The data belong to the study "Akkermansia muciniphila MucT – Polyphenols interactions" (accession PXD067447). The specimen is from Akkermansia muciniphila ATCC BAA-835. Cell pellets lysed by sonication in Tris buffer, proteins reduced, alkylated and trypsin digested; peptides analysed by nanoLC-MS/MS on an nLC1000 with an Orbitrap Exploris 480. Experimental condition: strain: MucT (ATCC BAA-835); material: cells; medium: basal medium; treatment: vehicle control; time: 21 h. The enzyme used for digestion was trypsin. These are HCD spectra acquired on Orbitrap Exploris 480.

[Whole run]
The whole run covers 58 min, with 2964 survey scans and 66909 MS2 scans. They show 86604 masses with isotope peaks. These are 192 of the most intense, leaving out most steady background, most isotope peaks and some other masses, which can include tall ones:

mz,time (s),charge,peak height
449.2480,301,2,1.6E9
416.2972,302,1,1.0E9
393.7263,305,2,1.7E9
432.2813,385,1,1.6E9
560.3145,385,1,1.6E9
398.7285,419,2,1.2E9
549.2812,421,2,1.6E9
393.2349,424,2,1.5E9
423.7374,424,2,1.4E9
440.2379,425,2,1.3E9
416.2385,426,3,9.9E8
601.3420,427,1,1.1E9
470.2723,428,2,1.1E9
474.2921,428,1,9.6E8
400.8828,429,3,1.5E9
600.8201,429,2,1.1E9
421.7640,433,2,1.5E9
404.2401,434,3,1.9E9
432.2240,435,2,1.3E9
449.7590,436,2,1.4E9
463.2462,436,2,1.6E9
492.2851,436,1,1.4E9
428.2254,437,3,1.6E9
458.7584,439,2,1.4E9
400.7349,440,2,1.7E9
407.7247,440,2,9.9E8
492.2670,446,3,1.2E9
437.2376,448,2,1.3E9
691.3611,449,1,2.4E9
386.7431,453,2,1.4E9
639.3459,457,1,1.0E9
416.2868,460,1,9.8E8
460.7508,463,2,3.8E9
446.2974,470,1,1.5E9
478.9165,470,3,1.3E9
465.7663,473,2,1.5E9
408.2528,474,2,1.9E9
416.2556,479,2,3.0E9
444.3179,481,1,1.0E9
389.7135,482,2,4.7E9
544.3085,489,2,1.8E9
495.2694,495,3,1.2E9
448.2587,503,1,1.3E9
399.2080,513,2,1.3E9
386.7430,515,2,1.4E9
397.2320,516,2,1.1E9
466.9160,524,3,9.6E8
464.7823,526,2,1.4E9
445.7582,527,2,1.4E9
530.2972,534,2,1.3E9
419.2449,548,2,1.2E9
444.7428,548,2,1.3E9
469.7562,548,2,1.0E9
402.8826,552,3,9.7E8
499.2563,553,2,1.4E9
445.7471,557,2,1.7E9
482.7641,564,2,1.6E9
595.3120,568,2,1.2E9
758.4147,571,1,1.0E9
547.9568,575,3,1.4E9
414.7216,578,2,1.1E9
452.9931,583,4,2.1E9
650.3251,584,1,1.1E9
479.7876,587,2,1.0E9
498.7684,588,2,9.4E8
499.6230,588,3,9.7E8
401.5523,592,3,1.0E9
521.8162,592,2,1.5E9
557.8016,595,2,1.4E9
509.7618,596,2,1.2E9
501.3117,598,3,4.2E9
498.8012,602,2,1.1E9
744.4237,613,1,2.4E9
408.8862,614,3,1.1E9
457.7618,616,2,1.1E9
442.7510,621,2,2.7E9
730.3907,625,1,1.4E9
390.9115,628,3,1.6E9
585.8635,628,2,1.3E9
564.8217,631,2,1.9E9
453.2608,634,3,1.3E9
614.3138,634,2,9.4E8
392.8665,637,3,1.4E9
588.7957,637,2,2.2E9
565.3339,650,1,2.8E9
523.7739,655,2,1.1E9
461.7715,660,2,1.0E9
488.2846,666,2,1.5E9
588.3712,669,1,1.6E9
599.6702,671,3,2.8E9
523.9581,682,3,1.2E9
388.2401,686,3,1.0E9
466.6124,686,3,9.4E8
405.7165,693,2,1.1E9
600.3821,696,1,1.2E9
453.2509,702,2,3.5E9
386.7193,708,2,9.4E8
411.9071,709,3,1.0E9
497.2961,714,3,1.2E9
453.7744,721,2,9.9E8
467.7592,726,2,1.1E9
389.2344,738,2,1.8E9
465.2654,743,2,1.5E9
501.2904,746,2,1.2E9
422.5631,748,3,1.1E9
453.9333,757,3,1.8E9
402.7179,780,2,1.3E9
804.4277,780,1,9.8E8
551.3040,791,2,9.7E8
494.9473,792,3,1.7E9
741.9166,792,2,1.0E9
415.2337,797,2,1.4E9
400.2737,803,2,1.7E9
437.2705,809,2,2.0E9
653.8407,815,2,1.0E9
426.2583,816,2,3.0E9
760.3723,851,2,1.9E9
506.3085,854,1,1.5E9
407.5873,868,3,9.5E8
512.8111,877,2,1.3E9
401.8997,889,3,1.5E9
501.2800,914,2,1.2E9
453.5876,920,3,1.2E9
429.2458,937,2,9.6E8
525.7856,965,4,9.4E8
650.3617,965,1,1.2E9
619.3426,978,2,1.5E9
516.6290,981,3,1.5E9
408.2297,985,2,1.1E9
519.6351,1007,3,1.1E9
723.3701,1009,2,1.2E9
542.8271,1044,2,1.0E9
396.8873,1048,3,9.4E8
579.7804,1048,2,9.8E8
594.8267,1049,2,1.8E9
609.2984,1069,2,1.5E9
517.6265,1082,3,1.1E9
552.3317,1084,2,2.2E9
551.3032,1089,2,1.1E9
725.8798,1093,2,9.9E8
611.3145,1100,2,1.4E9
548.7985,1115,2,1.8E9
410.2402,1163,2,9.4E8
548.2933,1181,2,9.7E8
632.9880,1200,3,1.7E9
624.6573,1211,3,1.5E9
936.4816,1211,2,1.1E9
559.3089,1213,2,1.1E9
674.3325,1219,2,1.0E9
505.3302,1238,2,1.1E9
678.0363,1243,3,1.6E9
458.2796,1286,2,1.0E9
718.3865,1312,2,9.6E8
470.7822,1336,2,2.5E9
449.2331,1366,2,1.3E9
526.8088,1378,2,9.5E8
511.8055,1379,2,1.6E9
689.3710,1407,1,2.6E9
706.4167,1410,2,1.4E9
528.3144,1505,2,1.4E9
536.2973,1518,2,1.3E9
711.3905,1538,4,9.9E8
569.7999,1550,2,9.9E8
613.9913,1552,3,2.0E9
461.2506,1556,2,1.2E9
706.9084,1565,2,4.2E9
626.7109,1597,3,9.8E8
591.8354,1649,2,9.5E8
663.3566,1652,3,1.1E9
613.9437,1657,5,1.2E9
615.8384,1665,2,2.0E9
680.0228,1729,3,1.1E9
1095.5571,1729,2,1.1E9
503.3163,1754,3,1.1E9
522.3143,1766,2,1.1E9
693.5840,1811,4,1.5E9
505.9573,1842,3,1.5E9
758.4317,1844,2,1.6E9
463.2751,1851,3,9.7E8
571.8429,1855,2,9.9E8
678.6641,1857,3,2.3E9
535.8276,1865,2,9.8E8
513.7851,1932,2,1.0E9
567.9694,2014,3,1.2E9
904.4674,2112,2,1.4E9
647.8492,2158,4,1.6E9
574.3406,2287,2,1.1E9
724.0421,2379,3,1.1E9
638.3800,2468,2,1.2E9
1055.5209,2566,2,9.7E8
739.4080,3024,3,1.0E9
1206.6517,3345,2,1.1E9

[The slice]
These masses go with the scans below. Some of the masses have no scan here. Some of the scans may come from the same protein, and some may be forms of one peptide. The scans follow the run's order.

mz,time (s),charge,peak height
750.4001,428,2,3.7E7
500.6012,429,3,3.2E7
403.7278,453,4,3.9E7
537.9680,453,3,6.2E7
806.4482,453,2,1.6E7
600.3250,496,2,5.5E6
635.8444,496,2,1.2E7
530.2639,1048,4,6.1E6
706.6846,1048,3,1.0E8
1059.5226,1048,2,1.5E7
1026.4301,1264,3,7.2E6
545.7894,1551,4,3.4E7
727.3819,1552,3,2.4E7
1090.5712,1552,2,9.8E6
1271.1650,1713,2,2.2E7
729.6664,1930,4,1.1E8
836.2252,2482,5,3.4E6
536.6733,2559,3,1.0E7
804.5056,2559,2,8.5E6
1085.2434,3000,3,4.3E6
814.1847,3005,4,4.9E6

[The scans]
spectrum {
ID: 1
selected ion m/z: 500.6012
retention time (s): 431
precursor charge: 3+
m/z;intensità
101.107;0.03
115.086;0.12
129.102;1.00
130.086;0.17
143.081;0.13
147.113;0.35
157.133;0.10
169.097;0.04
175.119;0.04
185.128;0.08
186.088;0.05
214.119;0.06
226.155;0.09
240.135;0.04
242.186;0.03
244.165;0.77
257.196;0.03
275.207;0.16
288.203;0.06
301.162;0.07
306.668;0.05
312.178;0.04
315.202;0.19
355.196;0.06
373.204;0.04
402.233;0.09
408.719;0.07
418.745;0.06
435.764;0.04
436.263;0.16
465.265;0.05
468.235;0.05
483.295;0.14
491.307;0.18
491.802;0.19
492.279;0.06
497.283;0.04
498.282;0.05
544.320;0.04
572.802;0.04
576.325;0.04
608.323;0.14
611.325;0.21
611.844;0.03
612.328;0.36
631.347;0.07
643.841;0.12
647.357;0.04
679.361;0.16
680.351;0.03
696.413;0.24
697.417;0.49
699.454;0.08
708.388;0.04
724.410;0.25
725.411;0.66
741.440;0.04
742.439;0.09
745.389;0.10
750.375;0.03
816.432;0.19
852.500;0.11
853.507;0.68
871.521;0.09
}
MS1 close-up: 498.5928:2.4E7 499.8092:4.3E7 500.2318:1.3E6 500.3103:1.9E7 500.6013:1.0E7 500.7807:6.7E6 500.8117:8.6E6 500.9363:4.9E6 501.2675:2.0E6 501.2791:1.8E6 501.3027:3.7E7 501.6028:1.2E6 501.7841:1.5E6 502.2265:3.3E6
Rank 1: AAAAAAEM(+15.99)EKKPAPK
Confidence: 0.99
Fragment ions: 147.11: y1 | 244.17: y2 | 315.20: y3 | 572.80: y10^2 | 608.32: y11^2 | 643.84: y12^2 | 679.36: y13^2 | 143.08: b2 | 214.12: b3 | 129.10: y1-18 | 130.09: y1-17 | 226.16: y2-18 | 576.33: y11-64^2 | 611.84: y12-64^2 | 647.36: y13-64^2 | 115.09: a2 | 483.30: EKKP internal | 101.11: imm K
Apparently also in the isolation window: SGRPVNIKK [z=2] - 275.21: y2 | 301.16: b3 | 497.28: b5 | 611.33: b6 | 724.41: b7 | 852.50: b8

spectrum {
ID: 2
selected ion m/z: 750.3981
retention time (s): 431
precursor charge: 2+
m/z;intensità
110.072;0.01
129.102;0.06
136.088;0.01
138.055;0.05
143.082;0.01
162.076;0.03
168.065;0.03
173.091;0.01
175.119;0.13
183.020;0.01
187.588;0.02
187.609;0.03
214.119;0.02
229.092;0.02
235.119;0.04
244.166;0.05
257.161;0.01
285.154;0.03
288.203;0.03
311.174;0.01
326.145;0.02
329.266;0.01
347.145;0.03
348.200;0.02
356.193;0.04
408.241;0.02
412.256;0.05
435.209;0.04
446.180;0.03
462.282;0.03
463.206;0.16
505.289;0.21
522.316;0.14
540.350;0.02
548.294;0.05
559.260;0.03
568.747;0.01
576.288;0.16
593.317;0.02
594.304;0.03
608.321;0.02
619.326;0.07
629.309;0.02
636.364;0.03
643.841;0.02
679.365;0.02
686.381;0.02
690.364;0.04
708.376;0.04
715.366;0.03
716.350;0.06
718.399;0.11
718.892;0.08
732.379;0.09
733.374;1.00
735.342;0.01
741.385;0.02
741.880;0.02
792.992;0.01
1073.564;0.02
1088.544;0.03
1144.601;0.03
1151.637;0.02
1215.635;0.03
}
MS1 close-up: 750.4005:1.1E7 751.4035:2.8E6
The same neutral mass as scan 1, in a different charge state and at about the same time. Shared peaks include scan 1's b2, b3, y2, y11^2, y12^2 and y13^2.
Rank 1: AAAAAAEM(+15.99)EKKPAPK
Confidence: 0.90
Fragment ions: 244.17: y2 | 412.26: y4 | 540.35: y5 | 1073.56: y9 | 1144.60: y10 | 1215.64: y11 | 608.32: y11^2 | 643.84: y12^2 | 679.37: y13^2 | 143.08: b2 | 214.12: b3 | 285.15: b4 | 356.19: b5 | 1088.54: b11 | 129.10: y1-18 | 1151.64: y11-64 | 257.16: a4 | 718.40: precursor-64^2 | 741.39: precursor-18^2 | 741.88: precursor-17^2

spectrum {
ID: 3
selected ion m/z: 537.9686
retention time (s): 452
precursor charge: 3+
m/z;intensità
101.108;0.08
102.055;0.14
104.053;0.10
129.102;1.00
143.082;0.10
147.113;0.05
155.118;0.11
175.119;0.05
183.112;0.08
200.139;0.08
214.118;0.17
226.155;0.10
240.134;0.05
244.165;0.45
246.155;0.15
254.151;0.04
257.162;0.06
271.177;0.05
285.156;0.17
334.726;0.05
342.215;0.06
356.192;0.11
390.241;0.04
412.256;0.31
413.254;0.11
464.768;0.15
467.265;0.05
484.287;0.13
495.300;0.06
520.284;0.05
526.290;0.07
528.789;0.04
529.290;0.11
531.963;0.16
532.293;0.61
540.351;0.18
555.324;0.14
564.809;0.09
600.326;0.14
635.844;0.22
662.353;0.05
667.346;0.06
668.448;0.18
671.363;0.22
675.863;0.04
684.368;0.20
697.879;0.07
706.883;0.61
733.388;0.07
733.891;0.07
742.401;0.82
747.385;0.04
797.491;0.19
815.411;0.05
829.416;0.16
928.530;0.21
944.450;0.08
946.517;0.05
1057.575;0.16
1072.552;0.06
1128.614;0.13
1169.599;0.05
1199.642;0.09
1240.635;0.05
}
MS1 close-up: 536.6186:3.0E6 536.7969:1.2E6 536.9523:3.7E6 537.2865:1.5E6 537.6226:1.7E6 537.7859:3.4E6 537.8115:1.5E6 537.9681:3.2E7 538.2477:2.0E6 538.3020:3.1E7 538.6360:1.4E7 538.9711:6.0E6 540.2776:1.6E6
Compared with scan 2, this peptide measures about 112.10 Da heavier. Shared peaks include that scan's y2, y4 and y5.
Rank 1: KAAAAAAEMEKKPAPK
Confidence: 0.99
Fragment ions: 147.11: y1 | 244.17: y2 | 412.26: y4 | 540.35: y5 | 668.45: y6 | 334.73: y6^2 | 797.49: y7 | 928.53: y8 | 464.77: y8^2 | 1057.58: y9 | 529.29: y9^2 | 1128.61: y10 | 564.81: y10^2 | 1199.64: y11 | 600.33: y11^2 | 635.84: y12^2 | 671.36: y13^2 | 706.88: y14^2 | 742.40: y15^2 | 200.14: b2 | 271.18: b3 | 342.22: b4 | 413.25: b5 | 484.29: b6 | 555.32: b7 | 684.37: b8 | 815.41: b9 | 944.45: b10 | 1072.55: b11 | 733.39: b15^2 | 129.10: y1-18 | 226.16: y2-18 | 390.24: y7-18^2 | 520.28: y9-18^2 | 662.35: y13-18^2 | 697.88: y14-18^2 | 733.89: y15-17^2 | 183.11: b2-17 | 254.15: b3-17 | 467.27: b6-17 | 667.35: b8-17 | 675.86: b14-18^2 | 101.11: a1 | 531.96: precursor-18^3 | 532.29: precursor-17^3 | 143.08: AA internal | 214.12: AAA internal | 285.16: AAAA internal | 102.06: imm E | 104.05: imm M

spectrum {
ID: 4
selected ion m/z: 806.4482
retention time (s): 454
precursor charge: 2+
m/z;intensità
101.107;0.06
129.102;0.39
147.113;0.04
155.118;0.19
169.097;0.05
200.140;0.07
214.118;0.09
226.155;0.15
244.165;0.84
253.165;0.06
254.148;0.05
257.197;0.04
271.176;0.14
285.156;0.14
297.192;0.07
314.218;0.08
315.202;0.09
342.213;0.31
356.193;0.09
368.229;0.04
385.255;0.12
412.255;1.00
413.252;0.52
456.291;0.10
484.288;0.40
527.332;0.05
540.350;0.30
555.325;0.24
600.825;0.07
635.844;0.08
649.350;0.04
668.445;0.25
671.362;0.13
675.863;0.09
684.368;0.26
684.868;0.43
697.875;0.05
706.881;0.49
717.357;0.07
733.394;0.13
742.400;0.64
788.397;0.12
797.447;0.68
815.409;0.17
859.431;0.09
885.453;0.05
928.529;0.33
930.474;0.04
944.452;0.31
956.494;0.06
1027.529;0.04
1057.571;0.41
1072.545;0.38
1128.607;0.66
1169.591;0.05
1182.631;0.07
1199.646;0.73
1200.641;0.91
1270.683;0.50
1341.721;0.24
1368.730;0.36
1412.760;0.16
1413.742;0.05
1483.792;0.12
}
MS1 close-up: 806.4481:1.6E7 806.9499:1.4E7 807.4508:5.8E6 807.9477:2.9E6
The same neutral mass as scan 3, at another charge and at about the same time. Recurring here: that scan's y8, y9, y10, y11, y12^2, y13^2, y14^2 and y15^2.
Rank 1: KAAAAAAEMEKKPAPK
Confidence: 0.99
Fragment ions: 147.11: y1 | 244.17: y2 | 315.20: y3 | 412.26: y4 | 540.35: y5 | 668.45: y6 | 928.53: y8 | 1057.57: y9 | 1128.61: y10 | 1199.65: y11 | 1270.68: y12 | 635.84: y12^2 | 1341.72: y13 | 671.36: y13^2 | 1412.76: y14 | 706.88: y14^2 | 1483.79: y15 | 742.40: y15^2 | 200.14: b2 | 271.18: b3 | 342.21: b4 | 413.25: b5 | 484.29: b6 | 555.33: b7 | 684.37: b8 | 815.41: b9 | 944.45: b10 | 1072.55: b11 | 1200.64: b12 | 600.83: b12^2 | 649.35: b13^2 | 1368.73: b14 | 684.87: b14^2 | 733.39: b15^2 | 129.10: y1-18 | 226.16: y2-18 | 297.19: y3-18 | 697.88: y14-18^2 | 253.17: b3-18 | 254.15: b3-17 | 1182.63: b12-18 | 675.86: b14-18^2 | 101.11: a1 | 314.22: a4 | 385.26: a5 | 456.29: a6 | 527.33: a7 | 797.45: precursor-18^2 | 169.10: PA internal | 214.12: AAA internal | 257.20: KK internal | 285.16: AAAA internal

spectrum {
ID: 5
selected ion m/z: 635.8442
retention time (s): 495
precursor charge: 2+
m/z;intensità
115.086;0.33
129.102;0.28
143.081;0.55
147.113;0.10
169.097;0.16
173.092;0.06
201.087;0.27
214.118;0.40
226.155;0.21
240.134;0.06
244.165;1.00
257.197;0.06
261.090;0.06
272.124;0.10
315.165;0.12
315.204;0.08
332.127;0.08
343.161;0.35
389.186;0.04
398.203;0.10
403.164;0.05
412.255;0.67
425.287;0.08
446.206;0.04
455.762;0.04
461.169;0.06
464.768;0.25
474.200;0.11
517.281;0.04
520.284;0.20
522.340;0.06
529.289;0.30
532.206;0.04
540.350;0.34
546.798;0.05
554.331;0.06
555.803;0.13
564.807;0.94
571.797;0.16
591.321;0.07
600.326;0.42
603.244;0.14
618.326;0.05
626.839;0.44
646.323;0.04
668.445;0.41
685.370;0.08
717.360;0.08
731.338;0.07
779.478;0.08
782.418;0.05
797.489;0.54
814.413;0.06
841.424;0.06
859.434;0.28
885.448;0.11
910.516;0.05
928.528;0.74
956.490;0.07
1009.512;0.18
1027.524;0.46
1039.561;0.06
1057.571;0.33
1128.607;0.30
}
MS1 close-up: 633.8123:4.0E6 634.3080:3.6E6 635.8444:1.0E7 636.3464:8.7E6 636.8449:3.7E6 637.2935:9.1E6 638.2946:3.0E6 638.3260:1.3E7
Relative to scan 4, the neutral mass is about 341.21 Da lighter. Recurring here: scan 4's y2, y3, y4, y5, y6, y8, y9 and y10. Moved by the same mass: scan 4's b6 to 143.08 (b2 here), b7 to 214.12 (b3 here), b8 to 343.16 (b4 here), b9 to 474.20 (b5 here), b10 to 603.24 (b6 here).
Rank 1: AAAEMEKKPAPK
Confidence: 0.99
Fragment ions: 147.11: y1 | 244.17: y2 | 315.20: y3 | 412.26: y4 | 540.35: y5 | 668.45: y6 | 797.49: y7 | 928.53: y8 | 464.77: y8^2 | 1057.57: y9 | 529.29: y9^2 | 1128.61: y10 | 564.81: y10^2 | 600.33: y11^2 | 143.08: b2 | 214.12: b3 | 343.16: b4 | 474.20: b5 | 603.24: b6 | 731.34: b7 | 859.43: b8 | 956.49: b9 | 1027.52: b10 | 129.10: y1-18 | 226.16: y2-18 | 779.48: y7-18 | 910.52: y8-18 | 455.76: y8-18^2 | 1039.56: y9-18 | 520.28: y9-18^2 | 555.80: y10-18^2 | 591.32: y11-18^2 | 841.42: b8-18 | 1009.51: b10-18 | 115.09: a2 | 315.17: a4 | 446.21: a5 | 626.84: precursor-18^2 | 169.10: PA internal | 173.09: AE-28 internal | 201.09: AE internal | 257.20: KK internal | 261.09: EM internal | 272.12: AAE internal | 332.13: AEM internal | 389.19: MEK internal | 403.16: AAEM internal | 425.29: KKPA internal | 461.17: AEME internal | 517.28: MEKK internal

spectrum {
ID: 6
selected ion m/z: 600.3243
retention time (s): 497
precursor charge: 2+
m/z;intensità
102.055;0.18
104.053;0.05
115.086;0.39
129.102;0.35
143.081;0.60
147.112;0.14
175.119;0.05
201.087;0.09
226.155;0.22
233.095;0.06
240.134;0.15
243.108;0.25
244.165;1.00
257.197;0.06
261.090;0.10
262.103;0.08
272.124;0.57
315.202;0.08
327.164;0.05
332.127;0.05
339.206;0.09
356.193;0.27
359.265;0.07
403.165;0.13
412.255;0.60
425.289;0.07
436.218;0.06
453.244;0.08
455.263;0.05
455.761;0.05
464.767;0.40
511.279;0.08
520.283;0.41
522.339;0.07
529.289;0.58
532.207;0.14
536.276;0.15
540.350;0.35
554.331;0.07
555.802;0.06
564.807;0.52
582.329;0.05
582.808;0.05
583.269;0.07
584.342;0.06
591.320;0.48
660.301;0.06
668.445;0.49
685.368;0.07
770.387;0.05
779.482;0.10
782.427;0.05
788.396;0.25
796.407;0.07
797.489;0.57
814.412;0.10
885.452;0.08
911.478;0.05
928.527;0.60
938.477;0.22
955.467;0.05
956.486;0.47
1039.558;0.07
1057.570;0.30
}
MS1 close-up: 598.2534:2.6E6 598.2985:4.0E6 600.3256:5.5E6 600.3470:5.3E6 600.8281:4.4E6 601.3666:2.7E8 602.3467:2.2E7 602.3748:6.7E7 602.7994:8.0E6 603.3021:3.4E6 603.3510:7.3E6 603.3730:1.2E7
Against scan 5, this peptide measures about 71.04 Da lighter. The two peak together, so the shorter may have broken off the longer in the ion source. Shared peaks include scan 5's y5, y6, y7, y8, y8^2, y9, y9^2 and y10^2. Moved by the same mass: that scan's b4 to 272.12 (b3 here), b5 to 403.17 (b4 here), b6 to 532.21 (b5 here), b7 to 660.30 (b6 here), b8 to 788.40 (b7 here).
Rank 1: AAEMEKKPAPK
Confidence: 0.99
Fragment ions: 147.11: y1 | 244.17: y2 | 315.20: y3 | 412.26: y4 | 540.35: y5 | 668.45: y6 | 797.49: y7 | 928.53: y8 | 464.77: y8^2 | 1057.57: y9 | 529.29: y9^2 | 564.81: y10^2 | 143.08: b2 | 272.12: b3 | 403.17: b4 | 532.21: b5 | 660.30: b6 | 788.40: b7 | 885.45: b8 | 956.49: b9 | 129.10: y1-18 | 226.16: y2-18 | 779.48: y7-18 | 455.76: y8-18^2 | 1039.56: y9-18 | 520.28: y9-18^2 | 555.80: y10-18^2 | 770.39: b7-18 | 938.48: b9-18 | 115.09: a2 | 591.32: precursor-18^2 | 201.09: AE internal | 233.10: EM-28 internal | 257.20: KK internal | 261.09: EM internal | 332.13: AEM internal | 425.29: KKPA internal | 102.06: imm E | 104.05: imm M

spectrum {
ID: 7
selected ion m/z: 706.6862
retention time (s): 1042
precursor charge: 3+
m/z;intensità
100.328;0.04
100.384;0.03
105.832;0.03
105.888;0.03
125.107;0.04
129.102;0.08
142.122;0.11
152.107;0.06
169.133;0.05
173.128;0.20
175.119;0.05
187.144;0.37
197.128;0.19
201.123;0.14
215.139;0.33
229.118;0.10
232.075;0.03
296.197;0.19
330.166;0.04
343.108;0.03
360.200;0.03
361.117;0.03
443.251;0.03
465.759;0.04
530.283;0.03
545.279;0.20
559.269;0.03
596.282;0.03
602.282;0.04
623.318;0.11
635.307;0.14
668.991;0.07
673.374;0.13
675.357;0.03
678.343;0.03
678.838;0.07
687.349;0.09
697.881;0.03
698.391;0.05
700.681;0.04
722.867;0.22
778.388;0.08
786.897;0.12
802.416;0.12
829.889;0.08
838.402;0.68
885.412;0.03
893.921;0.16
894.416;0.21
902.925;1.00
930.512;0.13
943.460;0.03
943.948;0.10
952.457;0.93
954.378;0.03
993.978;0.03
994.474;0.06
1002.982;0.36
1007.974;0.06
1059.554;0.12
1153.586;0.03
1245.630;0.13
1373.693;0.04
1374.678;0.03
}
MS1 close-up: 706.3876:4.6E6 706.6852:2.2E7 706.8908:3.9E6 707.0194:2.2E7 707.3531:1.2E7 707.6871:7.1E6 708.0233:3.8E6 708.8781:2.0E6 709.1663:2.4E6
Rank 1: LTVECQAQWEKEKGQNAR
Confidence: 0.99
Fragment ions: 175.12: y1 | 360.20: y3 | 545.28: y5 | 673.37: y6 | 802.42: y7 | 930.51: y8 | 465.76: y8^2 | 1059.55: y9 | 530.28: y9^2 | 1245.63: y10 | 623.32: y10^2 | 1373.69: y11 | 687.35: y11^2 | 722.87: y12^2 | 786.90: y13^2 | 838.40: y14^2 | 902.93: y15^2 | 602.28: y15^3 | 952.46: y16^2 | 635.31: y16^3 | 1002.98: y17^2 | 668.99: y17^3 | 215.14: b2 | 443.25: b4 | 678.34: y11-18^2 | 678.84: y11-17^2 | 829.89: y14-17^2 | 893.92: y15-18^2 | 894.42: y15-17^2 | 943.46: y16-18^2 | 943.95: y16-17^2 | 993.98: y17-18^2 | 994.47: y17-17^2 | 197.13: b2-18 | 296.20: b3-18 | 778.39: b13-18^2 | 187.14: a2 | 700.68: precursor-18^3 | 173.13: TV-28 internal | 201.12: TV internal | 229.12: VE internal | 232.08: CQ internal | 330.17: TVE internal | 343.11: ECQ-18 internal | 361.12: ECQ internal

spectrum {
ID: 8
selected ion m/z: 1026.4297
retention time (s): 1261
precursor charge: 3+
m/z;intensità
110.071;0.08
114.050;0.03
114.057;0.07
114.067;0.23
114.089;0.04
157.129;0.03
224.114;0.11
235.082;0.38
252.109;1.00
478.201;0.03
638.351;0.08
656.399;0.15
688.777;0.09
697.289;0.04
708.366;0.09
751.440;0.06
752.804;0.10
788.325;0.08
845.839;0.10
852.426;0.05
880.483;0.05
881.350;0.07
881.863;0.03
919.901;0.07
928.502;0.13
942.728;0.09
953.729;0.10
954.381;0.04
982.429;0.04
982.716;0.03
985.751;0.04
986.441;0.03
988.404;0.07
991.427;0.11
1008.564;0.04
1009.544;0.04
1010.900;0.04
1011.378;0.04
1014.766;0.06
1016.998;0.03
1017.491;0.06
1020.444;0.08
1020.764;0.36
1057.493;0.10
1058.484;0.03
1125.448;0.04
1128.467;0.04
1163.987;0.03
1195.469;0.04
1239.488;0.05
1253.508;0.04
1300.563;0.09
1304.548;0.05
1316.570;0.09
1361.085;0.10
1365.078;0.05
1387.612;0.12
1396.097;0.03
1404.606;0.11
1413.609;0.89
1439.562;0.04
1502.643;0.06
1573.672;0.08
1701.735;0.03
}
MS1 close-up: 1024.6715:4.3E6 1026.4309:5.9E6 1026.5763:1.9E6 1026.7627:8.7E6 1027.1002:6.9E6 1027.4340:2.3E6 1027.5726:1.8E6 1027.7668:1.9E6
Rank 1: NHPEGSEASGSGEHQADAGSDAYDRDFALS
Confidence: 0.90
Fragment ions: 708.37: y6 | 986.44: y8 | 1057.49: y9 | 1316.57: y12 | 1387.61: y13 | 1502.64: y14 | 1573.67: y15 | 1701.74: y16 | 919.90: y17^2 | 1128.47: y22^2 | 1163.99: y23^2 | 1300.56: y26^2 | 1365.08: y27^2 | 1413.61: y28^2 | 942.73: y28^3 | 252.11: b2 | 478.20: b4 | 1239.49: b13 | 688.78: b14^2 | 752.80: b15^2 | 788.33: b16^2 | 845.84: b17^2 | 881.35: b18^2 | 1010.90: b21^2 | 1404.61: y28-18^2 | 235.08: b2-17 | 224.11: a2 | 1020.76: precursor-17^3 | 110.07: imm H

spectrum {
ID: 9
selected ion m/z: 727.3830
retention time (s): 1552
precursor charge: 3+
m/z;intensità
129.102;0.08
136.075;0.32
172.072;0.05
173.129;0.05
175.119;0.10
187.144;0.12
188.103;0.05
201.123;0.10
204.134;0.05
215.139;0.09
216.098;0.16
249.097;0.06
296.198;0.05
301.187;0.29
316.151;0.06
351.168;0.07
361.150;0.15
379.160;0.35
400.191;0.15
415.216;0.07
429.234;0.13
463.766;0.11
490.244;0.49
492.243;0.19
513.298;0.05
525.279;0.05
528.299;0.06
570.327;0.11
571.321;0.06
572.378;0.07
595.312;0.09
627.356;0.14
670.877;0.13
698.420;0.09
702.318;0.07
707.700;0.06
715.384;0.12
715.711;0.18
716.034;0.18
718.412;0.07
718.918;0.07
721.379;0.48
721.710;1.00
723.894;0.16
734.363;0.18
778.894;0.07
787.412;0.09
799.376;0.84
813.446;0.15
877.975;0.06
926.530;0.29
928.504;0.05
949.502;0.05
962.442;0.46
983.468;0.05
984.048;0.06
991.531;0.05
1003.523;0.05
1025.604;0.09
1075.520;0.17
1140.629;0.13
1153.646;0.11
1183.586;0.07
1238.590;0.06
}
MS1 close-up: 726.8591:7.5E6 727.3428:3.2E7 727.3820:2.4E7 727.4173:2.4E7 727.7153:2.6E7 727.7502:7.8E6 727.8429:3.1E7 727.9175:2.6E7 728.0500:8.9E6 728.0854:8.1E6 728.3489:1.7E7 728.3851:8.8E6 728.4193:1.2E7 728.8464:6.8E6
Rank 1: QHLLDLRDRALDNMSGVAR
Confidence: 0.60
Fragment ions: 175.12: y1 | 734.36: y7 | 595.31: y11^2 | 787.41: y14^2 | 991.53: b8 | 723.89: b12^2 | 1003.52: b18^2 | 778.89: y14-17^2 | 949.50: y17-17^2 | 249.10: b2-17 | 715.38: b12-17^2 | 721.38: precursor-18^3 | 721.71: precursor-17^3
Apparently also in the isolation window: ISLDVLDKPATPGK [z=2] - 201.12: b2 | 204.13: y2 | 301.19: y3 | 429.23: b4 | 528.30: b5 | 570.33: y6 | 698.42: y7 | 813.45: y8 | 926.53: y9 | 1025.60: y10 | 1140.63: y11 | 1153.65: b11

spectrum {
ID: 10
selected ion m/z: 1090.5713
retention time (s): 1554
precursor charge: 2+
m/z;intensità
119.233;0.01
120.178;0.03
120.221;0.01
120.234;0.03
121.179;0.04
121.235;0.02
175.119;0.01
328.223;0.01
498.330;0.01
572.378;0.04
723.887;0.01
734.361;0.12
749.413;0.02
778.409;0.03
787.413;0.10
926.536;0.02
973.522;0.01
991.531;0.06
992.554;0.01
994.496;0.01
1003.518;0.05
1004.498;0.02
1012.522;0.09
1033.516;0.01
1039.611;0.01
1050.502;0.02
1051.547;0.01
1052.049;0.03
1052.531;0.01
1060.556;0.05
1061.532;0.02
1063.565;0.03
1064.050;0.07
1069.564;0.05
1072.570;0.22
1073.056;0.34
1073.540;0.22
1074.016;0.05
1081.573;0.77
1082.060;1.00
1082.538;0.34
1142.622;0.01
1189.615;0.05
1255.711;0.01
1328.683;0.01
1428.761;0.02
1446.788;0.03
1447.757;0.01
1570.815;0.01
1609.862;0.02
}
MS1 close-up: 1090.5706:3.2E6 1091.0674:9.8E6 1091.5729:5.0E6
Rank 1: QHLLDLRDRALDNMSGVAR
Confidence: 0.90
Fragment ions: 175.12: y1 | 734.36: y7 | 1033.52: y10 | 1189.62: y11 | 787.41: y14^2 | 991.53: b8 | 1446.79: b12 | 723.89: b12^2 | 1003.52: b18^2 | 778.41: y14-18^2 | 973.52: b8-18 | 1428.76: b12-18 | 994.50: b18-18^2 | 1081.57: precursor-18^2 | 1082.06: precursor-17^2

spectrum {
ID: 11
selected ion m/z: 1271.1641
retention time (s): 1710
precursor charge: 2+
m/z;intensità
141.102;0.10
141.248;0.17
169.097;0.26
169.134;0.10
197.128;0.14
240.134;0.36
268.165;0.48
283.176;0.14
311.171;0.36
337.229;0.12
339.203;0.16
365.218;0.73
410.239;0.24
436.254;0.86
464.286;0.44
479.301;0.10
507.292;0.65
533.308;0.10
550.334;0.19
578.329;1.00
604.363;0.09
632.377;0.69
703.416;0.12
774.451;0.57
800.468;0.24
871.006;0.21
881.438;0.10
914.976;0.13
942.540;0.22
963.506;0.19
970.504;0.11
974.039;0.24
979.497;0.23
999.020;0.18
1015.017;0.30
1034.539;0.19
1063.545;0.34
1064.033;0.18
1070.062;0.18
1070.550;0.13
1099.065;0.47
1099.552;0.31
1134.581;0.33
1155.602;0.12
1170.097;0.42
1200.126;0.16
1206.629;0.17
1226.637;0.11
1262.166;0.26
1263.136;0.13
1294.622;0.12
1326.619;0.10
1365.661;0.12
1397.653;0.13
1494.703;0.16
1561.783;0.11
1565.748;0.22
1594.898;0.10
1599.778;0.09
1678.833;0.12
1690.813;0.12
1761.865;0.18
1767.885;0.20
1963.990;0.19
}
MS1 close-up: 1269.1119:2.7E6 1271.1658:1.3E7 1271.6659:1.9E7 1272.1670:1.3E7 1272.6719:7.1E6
Rank 1: AAPAPVAPVPAPAKNELTDEQAEAIA
Confidence: 0.99
Fragment ions: 1599.78: y15 | 1767.89: y17 | 1963.99: y19 | 1200.13: y24^2 | 240.13: b3 | 311.17: b4 | 507.29: b6 | 578.33: b7 | 774.45: b9 | 942.54: b11 | 1594.90: b17 | 970.50: b20^2 | 1034.54: b21^2 | 1070.06: b22^2 | 1134.58: b23^2 | 1170.10: b24^2 | 1226.64: b25^2 | 283.18: a4 | 479.30: a6 | 550.33: a7 | 1262.17: precursor-18^2 | 268.17: APV internal | 339.20: APVA internal | 365.22: PAPV internal | 436.25: PAPVA internal | 464.29: PVAPV internal | 533.31: PAPVAP internal

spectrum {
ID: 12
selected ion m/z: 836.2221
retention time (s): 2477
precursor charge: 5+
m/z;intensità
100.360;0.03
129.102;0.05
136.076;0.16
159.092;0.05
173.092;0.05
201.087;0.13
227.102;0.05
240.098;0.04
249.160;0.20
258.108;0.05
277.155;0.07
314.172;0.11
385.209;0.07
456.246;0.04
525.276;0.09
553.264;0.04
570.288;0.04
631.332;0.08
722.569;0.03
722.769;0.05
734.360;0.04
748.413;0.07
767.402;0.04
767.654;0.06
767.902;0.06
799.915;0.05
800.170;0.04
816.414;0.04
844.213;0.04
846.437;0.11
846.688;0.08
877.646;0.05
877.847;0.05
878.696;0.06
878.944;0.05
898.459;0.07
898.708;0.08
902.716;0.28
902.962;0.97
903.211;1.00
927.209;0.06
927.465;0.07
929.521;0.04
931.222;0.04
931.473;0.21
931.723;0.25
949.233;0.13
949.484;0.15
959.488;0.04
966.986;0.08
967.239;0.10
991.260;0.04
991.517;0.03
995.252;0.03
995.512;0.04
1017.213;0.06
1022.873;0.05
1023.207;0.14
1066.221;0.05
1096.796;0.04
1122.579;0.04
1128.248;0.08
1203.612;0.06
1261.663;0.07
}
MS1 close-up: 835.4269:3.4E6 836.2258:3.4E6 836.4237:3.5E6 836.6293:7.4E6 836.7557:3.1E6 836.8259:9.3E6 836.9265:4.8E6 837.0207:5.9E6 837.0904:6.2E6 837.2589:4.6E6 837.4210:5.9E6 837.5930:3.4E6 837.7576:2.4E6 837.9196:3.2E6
Rank 1: AELAANPEWEPFVQMQRQHLLDLRDRALDNMSGVAR
Confidence: 0.60
Fragment ions: 734.36: y7 | 525.28: y14^3 | 1022.87: y26^3 | 201.09: b2 | 314.17: b3 | 385.21: b4 | 456.25: b5 | 570.29: b6 | 553.26: b6-17 | 173.09: a2 | 159.09: imm W | 1023.21: y26^3 M+1

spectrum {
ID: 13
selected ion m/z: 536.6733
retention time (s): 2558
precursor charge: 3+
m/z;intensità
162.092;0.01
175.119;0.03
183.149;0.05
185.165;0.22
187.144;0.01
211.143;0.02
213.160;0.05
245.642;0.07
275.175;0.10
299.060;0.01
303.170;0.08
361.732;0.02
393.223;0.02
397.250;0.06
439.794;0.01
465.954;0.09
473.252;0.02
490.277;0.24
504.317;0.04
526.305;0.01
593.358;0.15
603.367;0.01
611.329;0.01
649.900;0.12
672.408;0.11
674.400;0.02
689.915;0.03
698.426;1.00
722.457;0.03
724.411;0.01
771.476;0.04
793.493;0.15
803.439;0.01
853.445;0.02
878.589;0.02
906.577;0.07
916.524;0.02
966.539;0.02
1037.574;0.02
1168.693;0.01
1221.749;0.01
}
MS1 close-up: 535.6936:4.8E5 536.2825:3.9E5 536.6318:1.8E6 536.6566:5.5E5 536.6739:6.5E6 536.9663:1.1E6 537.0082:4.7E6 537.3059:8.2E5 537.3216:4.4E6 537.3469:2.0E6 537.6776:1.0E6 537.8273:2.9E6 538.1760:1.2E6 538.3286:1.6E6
Rank 1: VIPILRLEAIPFAR
Confidence: 0.99
Fragment ions: 175.12: y1 | 393.22: y3 | 490.28: y4 | 245.64: y4^2 | 603.37: y5 | 674.40: y6 | 803.44: y7 | 916.52: y8 | 593.36: y10^2 | 649.90: y11^2 | 698.43: y12^2 | 465.95: y12^3 | 213.16: b2 | 473.25: y4-17 | 1168.69: y10-17 | 689.92: y12-17^2 | 185.17: a2 | 183.15: IP-28 internal | 211.14: IP internal | 722.46: PILRLE internal

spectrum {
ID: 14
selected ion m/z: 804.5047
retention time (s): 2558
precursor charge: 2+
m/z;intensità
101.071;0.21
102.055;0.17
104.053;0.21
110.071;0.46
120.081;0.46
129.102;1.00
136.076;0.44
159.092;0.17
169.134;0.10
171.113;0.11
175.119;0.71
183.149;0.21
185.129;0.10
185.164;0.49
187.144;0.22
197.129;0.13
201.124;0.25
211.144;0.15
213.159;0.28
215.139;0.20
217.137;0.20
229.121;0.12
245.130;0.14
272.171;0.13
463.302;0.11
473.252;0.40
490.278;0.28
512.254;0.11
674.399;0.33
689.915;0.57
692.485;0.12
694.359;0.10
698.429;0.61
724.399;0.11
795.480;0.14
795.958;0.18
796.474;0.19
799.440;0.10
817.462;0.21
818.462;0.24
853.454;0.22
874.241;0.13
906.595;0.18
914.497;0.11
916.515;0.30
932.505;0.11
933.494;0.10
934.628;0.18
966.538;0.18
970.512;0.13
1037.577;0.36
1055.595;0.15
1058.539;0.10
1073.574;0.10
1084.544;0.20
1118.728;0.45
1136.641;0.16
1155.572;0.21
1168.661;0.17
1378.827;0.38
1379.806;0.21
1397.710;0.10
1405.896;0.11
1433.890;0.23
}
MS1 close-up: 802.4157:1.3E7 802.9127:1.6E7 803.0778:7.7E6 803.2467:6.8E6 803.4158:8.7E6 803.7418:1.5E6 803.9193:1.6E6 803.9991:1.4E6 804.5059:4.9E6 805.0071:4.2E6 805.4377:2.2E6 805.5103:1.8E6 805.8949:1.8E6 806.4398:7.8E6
The same neutral mass as scan 13, at another charge and at about the same time. Recurring here: that scan's b2, y1, y4, y6, y8 and y12^2.
Rank 1: VIPILRLEAIPFAR
Confidence: 0.90
Fragment ions: 175.12: y1 | 490.28: y4 | 674.40: y6 | 916.52: y8 | 698.43: y12^2 | 213.16: b2 | 692.49: b6 | 1118.73: b10 | 1433.89: b13 | 473.25: y4-17 | 1055.60: y9-17 | 1378.83: y12-17 | 689.92: y12-17^2 | 185.16: a2 | 1405.90: a13 | 102.06: imm E | 120.08: imm F

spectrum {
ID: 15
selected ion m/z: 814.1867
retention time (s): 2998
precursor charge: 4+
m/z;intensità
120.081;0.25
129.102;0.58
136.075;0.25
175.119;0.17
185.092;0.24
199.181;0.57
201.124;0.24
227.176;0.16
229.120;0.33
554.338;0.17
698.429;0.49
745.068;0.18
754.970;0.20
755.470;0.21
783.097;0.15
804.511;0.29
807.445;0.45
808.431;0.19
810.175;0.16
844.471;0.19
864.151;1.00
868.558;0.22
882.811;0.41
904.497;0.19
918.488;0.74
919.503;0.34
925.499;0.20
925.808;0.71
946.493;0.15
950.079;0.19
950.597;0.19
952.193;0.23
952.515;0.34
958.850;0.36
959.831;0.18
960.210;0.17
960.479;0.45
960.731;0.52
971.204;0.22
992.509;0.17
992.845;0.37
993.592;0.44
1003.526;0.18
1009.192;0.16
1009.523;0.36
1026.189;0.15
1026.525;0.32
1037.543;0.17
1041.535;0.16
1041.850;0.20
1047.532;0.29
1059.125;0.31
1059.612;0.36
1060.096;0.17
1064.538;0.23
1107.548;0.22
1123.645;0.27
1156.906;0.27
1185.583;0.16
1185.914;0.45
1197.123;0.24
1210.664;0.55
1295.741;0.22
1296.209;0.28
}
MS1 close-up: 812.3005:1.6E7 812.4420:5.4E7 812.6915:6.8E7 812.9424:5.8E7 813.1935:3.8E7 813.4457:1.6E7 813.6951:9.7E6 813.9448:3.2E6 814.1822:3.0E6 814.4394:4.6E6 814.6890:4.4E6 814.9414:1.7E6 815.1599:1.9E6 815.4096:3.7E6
Rank 1: IDNGTYGIC(+71.04)EMSYKVIPILRLEAIPFAR
Confidence: 0.90
Fragment ions: 175.12: y1 | 698.43: y12^2 | 754.97: y13^2 | 804.51: y14^2 | 868.56: y15^2 | 950.08: y16^2 | 993.59: y17^2 | 1059.13: y18^2 | 1123.65: y19^2 | 1210.66: y20^2 | 807.45: y20^3 | 1295.74: y22^2 | 864.15: y22^3 | 918.49: y23^3 | 952.19: y24^3 | 971.20: y25^3 | 1009.19: y26^3 | 1047.53: y27^3 | 229.12: b2 | 1003.53: b26^3 | 201.12: a2 | 199.18: IL-28 internal | 227.18: IL internal | 120.08: imm F | 136.08: imm Y | 755.47: y13^2 M+1 | 1009.52: y26^3 M+1

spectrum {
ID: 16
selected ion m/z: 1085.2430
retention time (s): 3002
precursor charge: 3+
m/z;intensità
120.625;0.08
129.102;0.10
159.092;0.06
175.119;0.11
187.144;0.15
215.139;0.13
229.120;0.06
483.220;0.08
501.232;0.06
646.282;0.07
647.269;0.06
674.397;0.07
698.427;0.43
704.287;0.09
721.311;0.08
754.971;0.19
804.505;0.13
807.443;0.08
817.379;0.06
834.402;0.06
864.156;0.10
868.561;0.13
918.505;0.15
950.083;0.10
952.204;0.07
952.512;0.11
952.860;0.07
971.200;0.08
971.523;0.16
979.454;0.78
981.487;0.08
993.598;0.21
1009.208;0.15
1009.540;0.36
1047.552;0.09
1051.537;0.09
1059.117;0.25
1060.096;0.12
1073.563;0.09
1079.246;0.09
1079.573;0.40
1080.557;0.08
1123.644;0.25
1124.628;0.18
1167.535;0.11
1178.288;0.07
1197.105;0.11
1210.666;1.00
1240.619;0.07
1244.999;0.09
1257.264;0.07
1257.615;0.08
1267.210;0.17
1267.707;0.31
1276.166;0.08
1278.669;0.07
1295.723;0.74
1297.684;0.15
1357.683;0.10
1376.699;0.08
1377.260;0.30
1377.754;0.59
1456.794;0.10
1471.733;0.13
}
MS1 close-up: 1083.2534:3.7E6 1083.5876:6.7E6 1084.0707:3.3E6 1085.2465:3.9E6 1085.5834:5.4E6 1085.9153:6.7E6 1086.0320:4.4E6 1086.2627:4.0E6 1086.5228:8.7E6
The same neutral mass as scan 15, at another charge and at about the same time. The peaks in common include that scan's y16^2, y17^2, y18^2, y19^2, y20^2, y22^2, y26^3 and y27^3.
Rank 1: IDNGTYGIC(+71.04)EMSYKVIPILRLEAIPFAR
Confidence: 0.90
Fragment ions: 175.12: y1 | 674.40: y6 | 698.43: y12^2 | 754.97: y13^2 | 804.51: y14^2 | 868.56: y15^2 | 950.08: y16^2 | 993.60: y17^2 | 1059.12: y18^2 | 1123.64: y19^2 | 1210.67: y20^2 | 1267.21: y21^2 | 1295.72: y22^2 | 1377.26: y23^2 | 1009.21: y26^3 | 1047.55: y27^3 | 229.12: b2 | 501.23: b5 | 721.31: b7 | 834.40: b8 | 483.22: b5-18 | 646.28: b6-18 | 647.27: b6-17 | 704.29: b7-17 | 817.38: b8-17 | 1079.25: precursor-18^3 | 1079.57: precursor-17^3 | 1009.54: y26^3 M+1 | 1267.71: y21^2 M+1 | 1377.75: y23^2 M+1

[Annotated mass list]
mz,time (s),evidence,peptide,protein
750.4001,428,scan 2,AAAAAAEM(+15.99)EKKPAPK,Molecular chaperone DnaK (A0AAX0WNB7)
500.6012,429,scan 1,AAAAAAEM(+15.99)EKKPAPK,Molecular chaperone DnaK (A0AAX0WNB7)
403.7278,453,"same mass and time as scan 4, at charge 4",KAAAAAAEMEKKPAPK,Molecular chaperone DnaK (A0AAX0WNB7)
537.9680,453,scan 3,KAAAAAAEMEKKPAPK,Molecular chaperone DnaK (A0AAX0WNB7)
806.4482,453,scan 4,KAAAAAAEMEKKPAPK,Molecular chaperone DnaK (A0AAX0WNB7)
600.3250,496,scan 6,AAEMEKKPAPK,Molecular chaperone DnaK (A0AAX0WNB7)
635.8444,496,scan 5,AAAEMEKKPAPK,Molecular chaperone DnaK (A0AAX0WNB7)
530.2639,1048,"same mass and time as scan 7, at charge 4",LTVECQAQWEKEKGQNAR,Molecular chaperone DnaK (A0AAX0WNB7)
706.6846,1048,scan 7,LTVECQAQWEKEKGQNAR,Molecular chaperone DnaK (A0AAX0WNB7)
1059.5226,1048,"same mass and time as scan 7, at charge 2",LTVECQAQWEKEKGQNAR,Molecular chaperone DnaK (A0AAX0WNB7)
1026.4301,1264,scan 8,NHPEGSEASGSGEHQADAGSDAYDRDFALS,Molecular chaperone DnaK (A0AAX0WNB7)
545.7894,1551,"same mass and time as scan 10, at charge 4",QHLLDLRDRALDNMSGVAR,Molecular chaperone DnaK (A0AAX0WNB7)
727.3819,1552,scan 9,QHLLDLRDRALDNMSGVAR (uncertain),"Molecular chaperone DnaK (A0AAX0WNB7), if the peptide is right"
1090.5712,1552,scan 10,QHLLDLRDRALDNMSGVAR,Molecular chaperone DnaK (A0AAX0WNB7)
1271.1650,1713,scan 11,AAPAPVAPVPAPAKNELTDEQAEAIA,Molecular chaperone DnaK (A0AAX0WNB7)
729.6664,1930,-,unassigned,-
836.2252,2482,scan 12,AELAANPEWEPFVQMQRQHLLDLRDRALDNMSGVAR (uncertain),"Molecular chaperone DnaK (A0AAX0WNB7), if the peptide is right"
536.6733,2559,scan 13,VIPILRLEAIPFAR,Molecular chaperone DnaK (A0AAX0WNB7)
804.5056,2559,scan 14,VIPILRLEAIPFAR,Molecular chaperone DnaK (A0AAX0WNB7)
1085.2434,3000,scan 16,IDNGTYGIC(+71.04)EMSYKVIPILRLEAIPFAR,Molecular chaperone DnaK (A0AAX0WNB7)
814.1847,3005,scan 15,IDNGTYGIC(+71.04)EMSYKVIPILRLEAIPFAR,Molecular chaperone DnaK (A0AAX0WNB7)

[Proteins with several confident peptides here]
- Scans 1, 2, 3, 4, 5, 6, 7, 8, 10, 11, 13, 14, 15 and 16: 10 peptides of Molecular chaperone DnaK (CXT95_01490, A0AAX0WNB7). These scans cover residues 60-75, 85-110, 131-149, 154-183 and 202-247 of its 274 residues. Scans 9 and 12 may belong here too.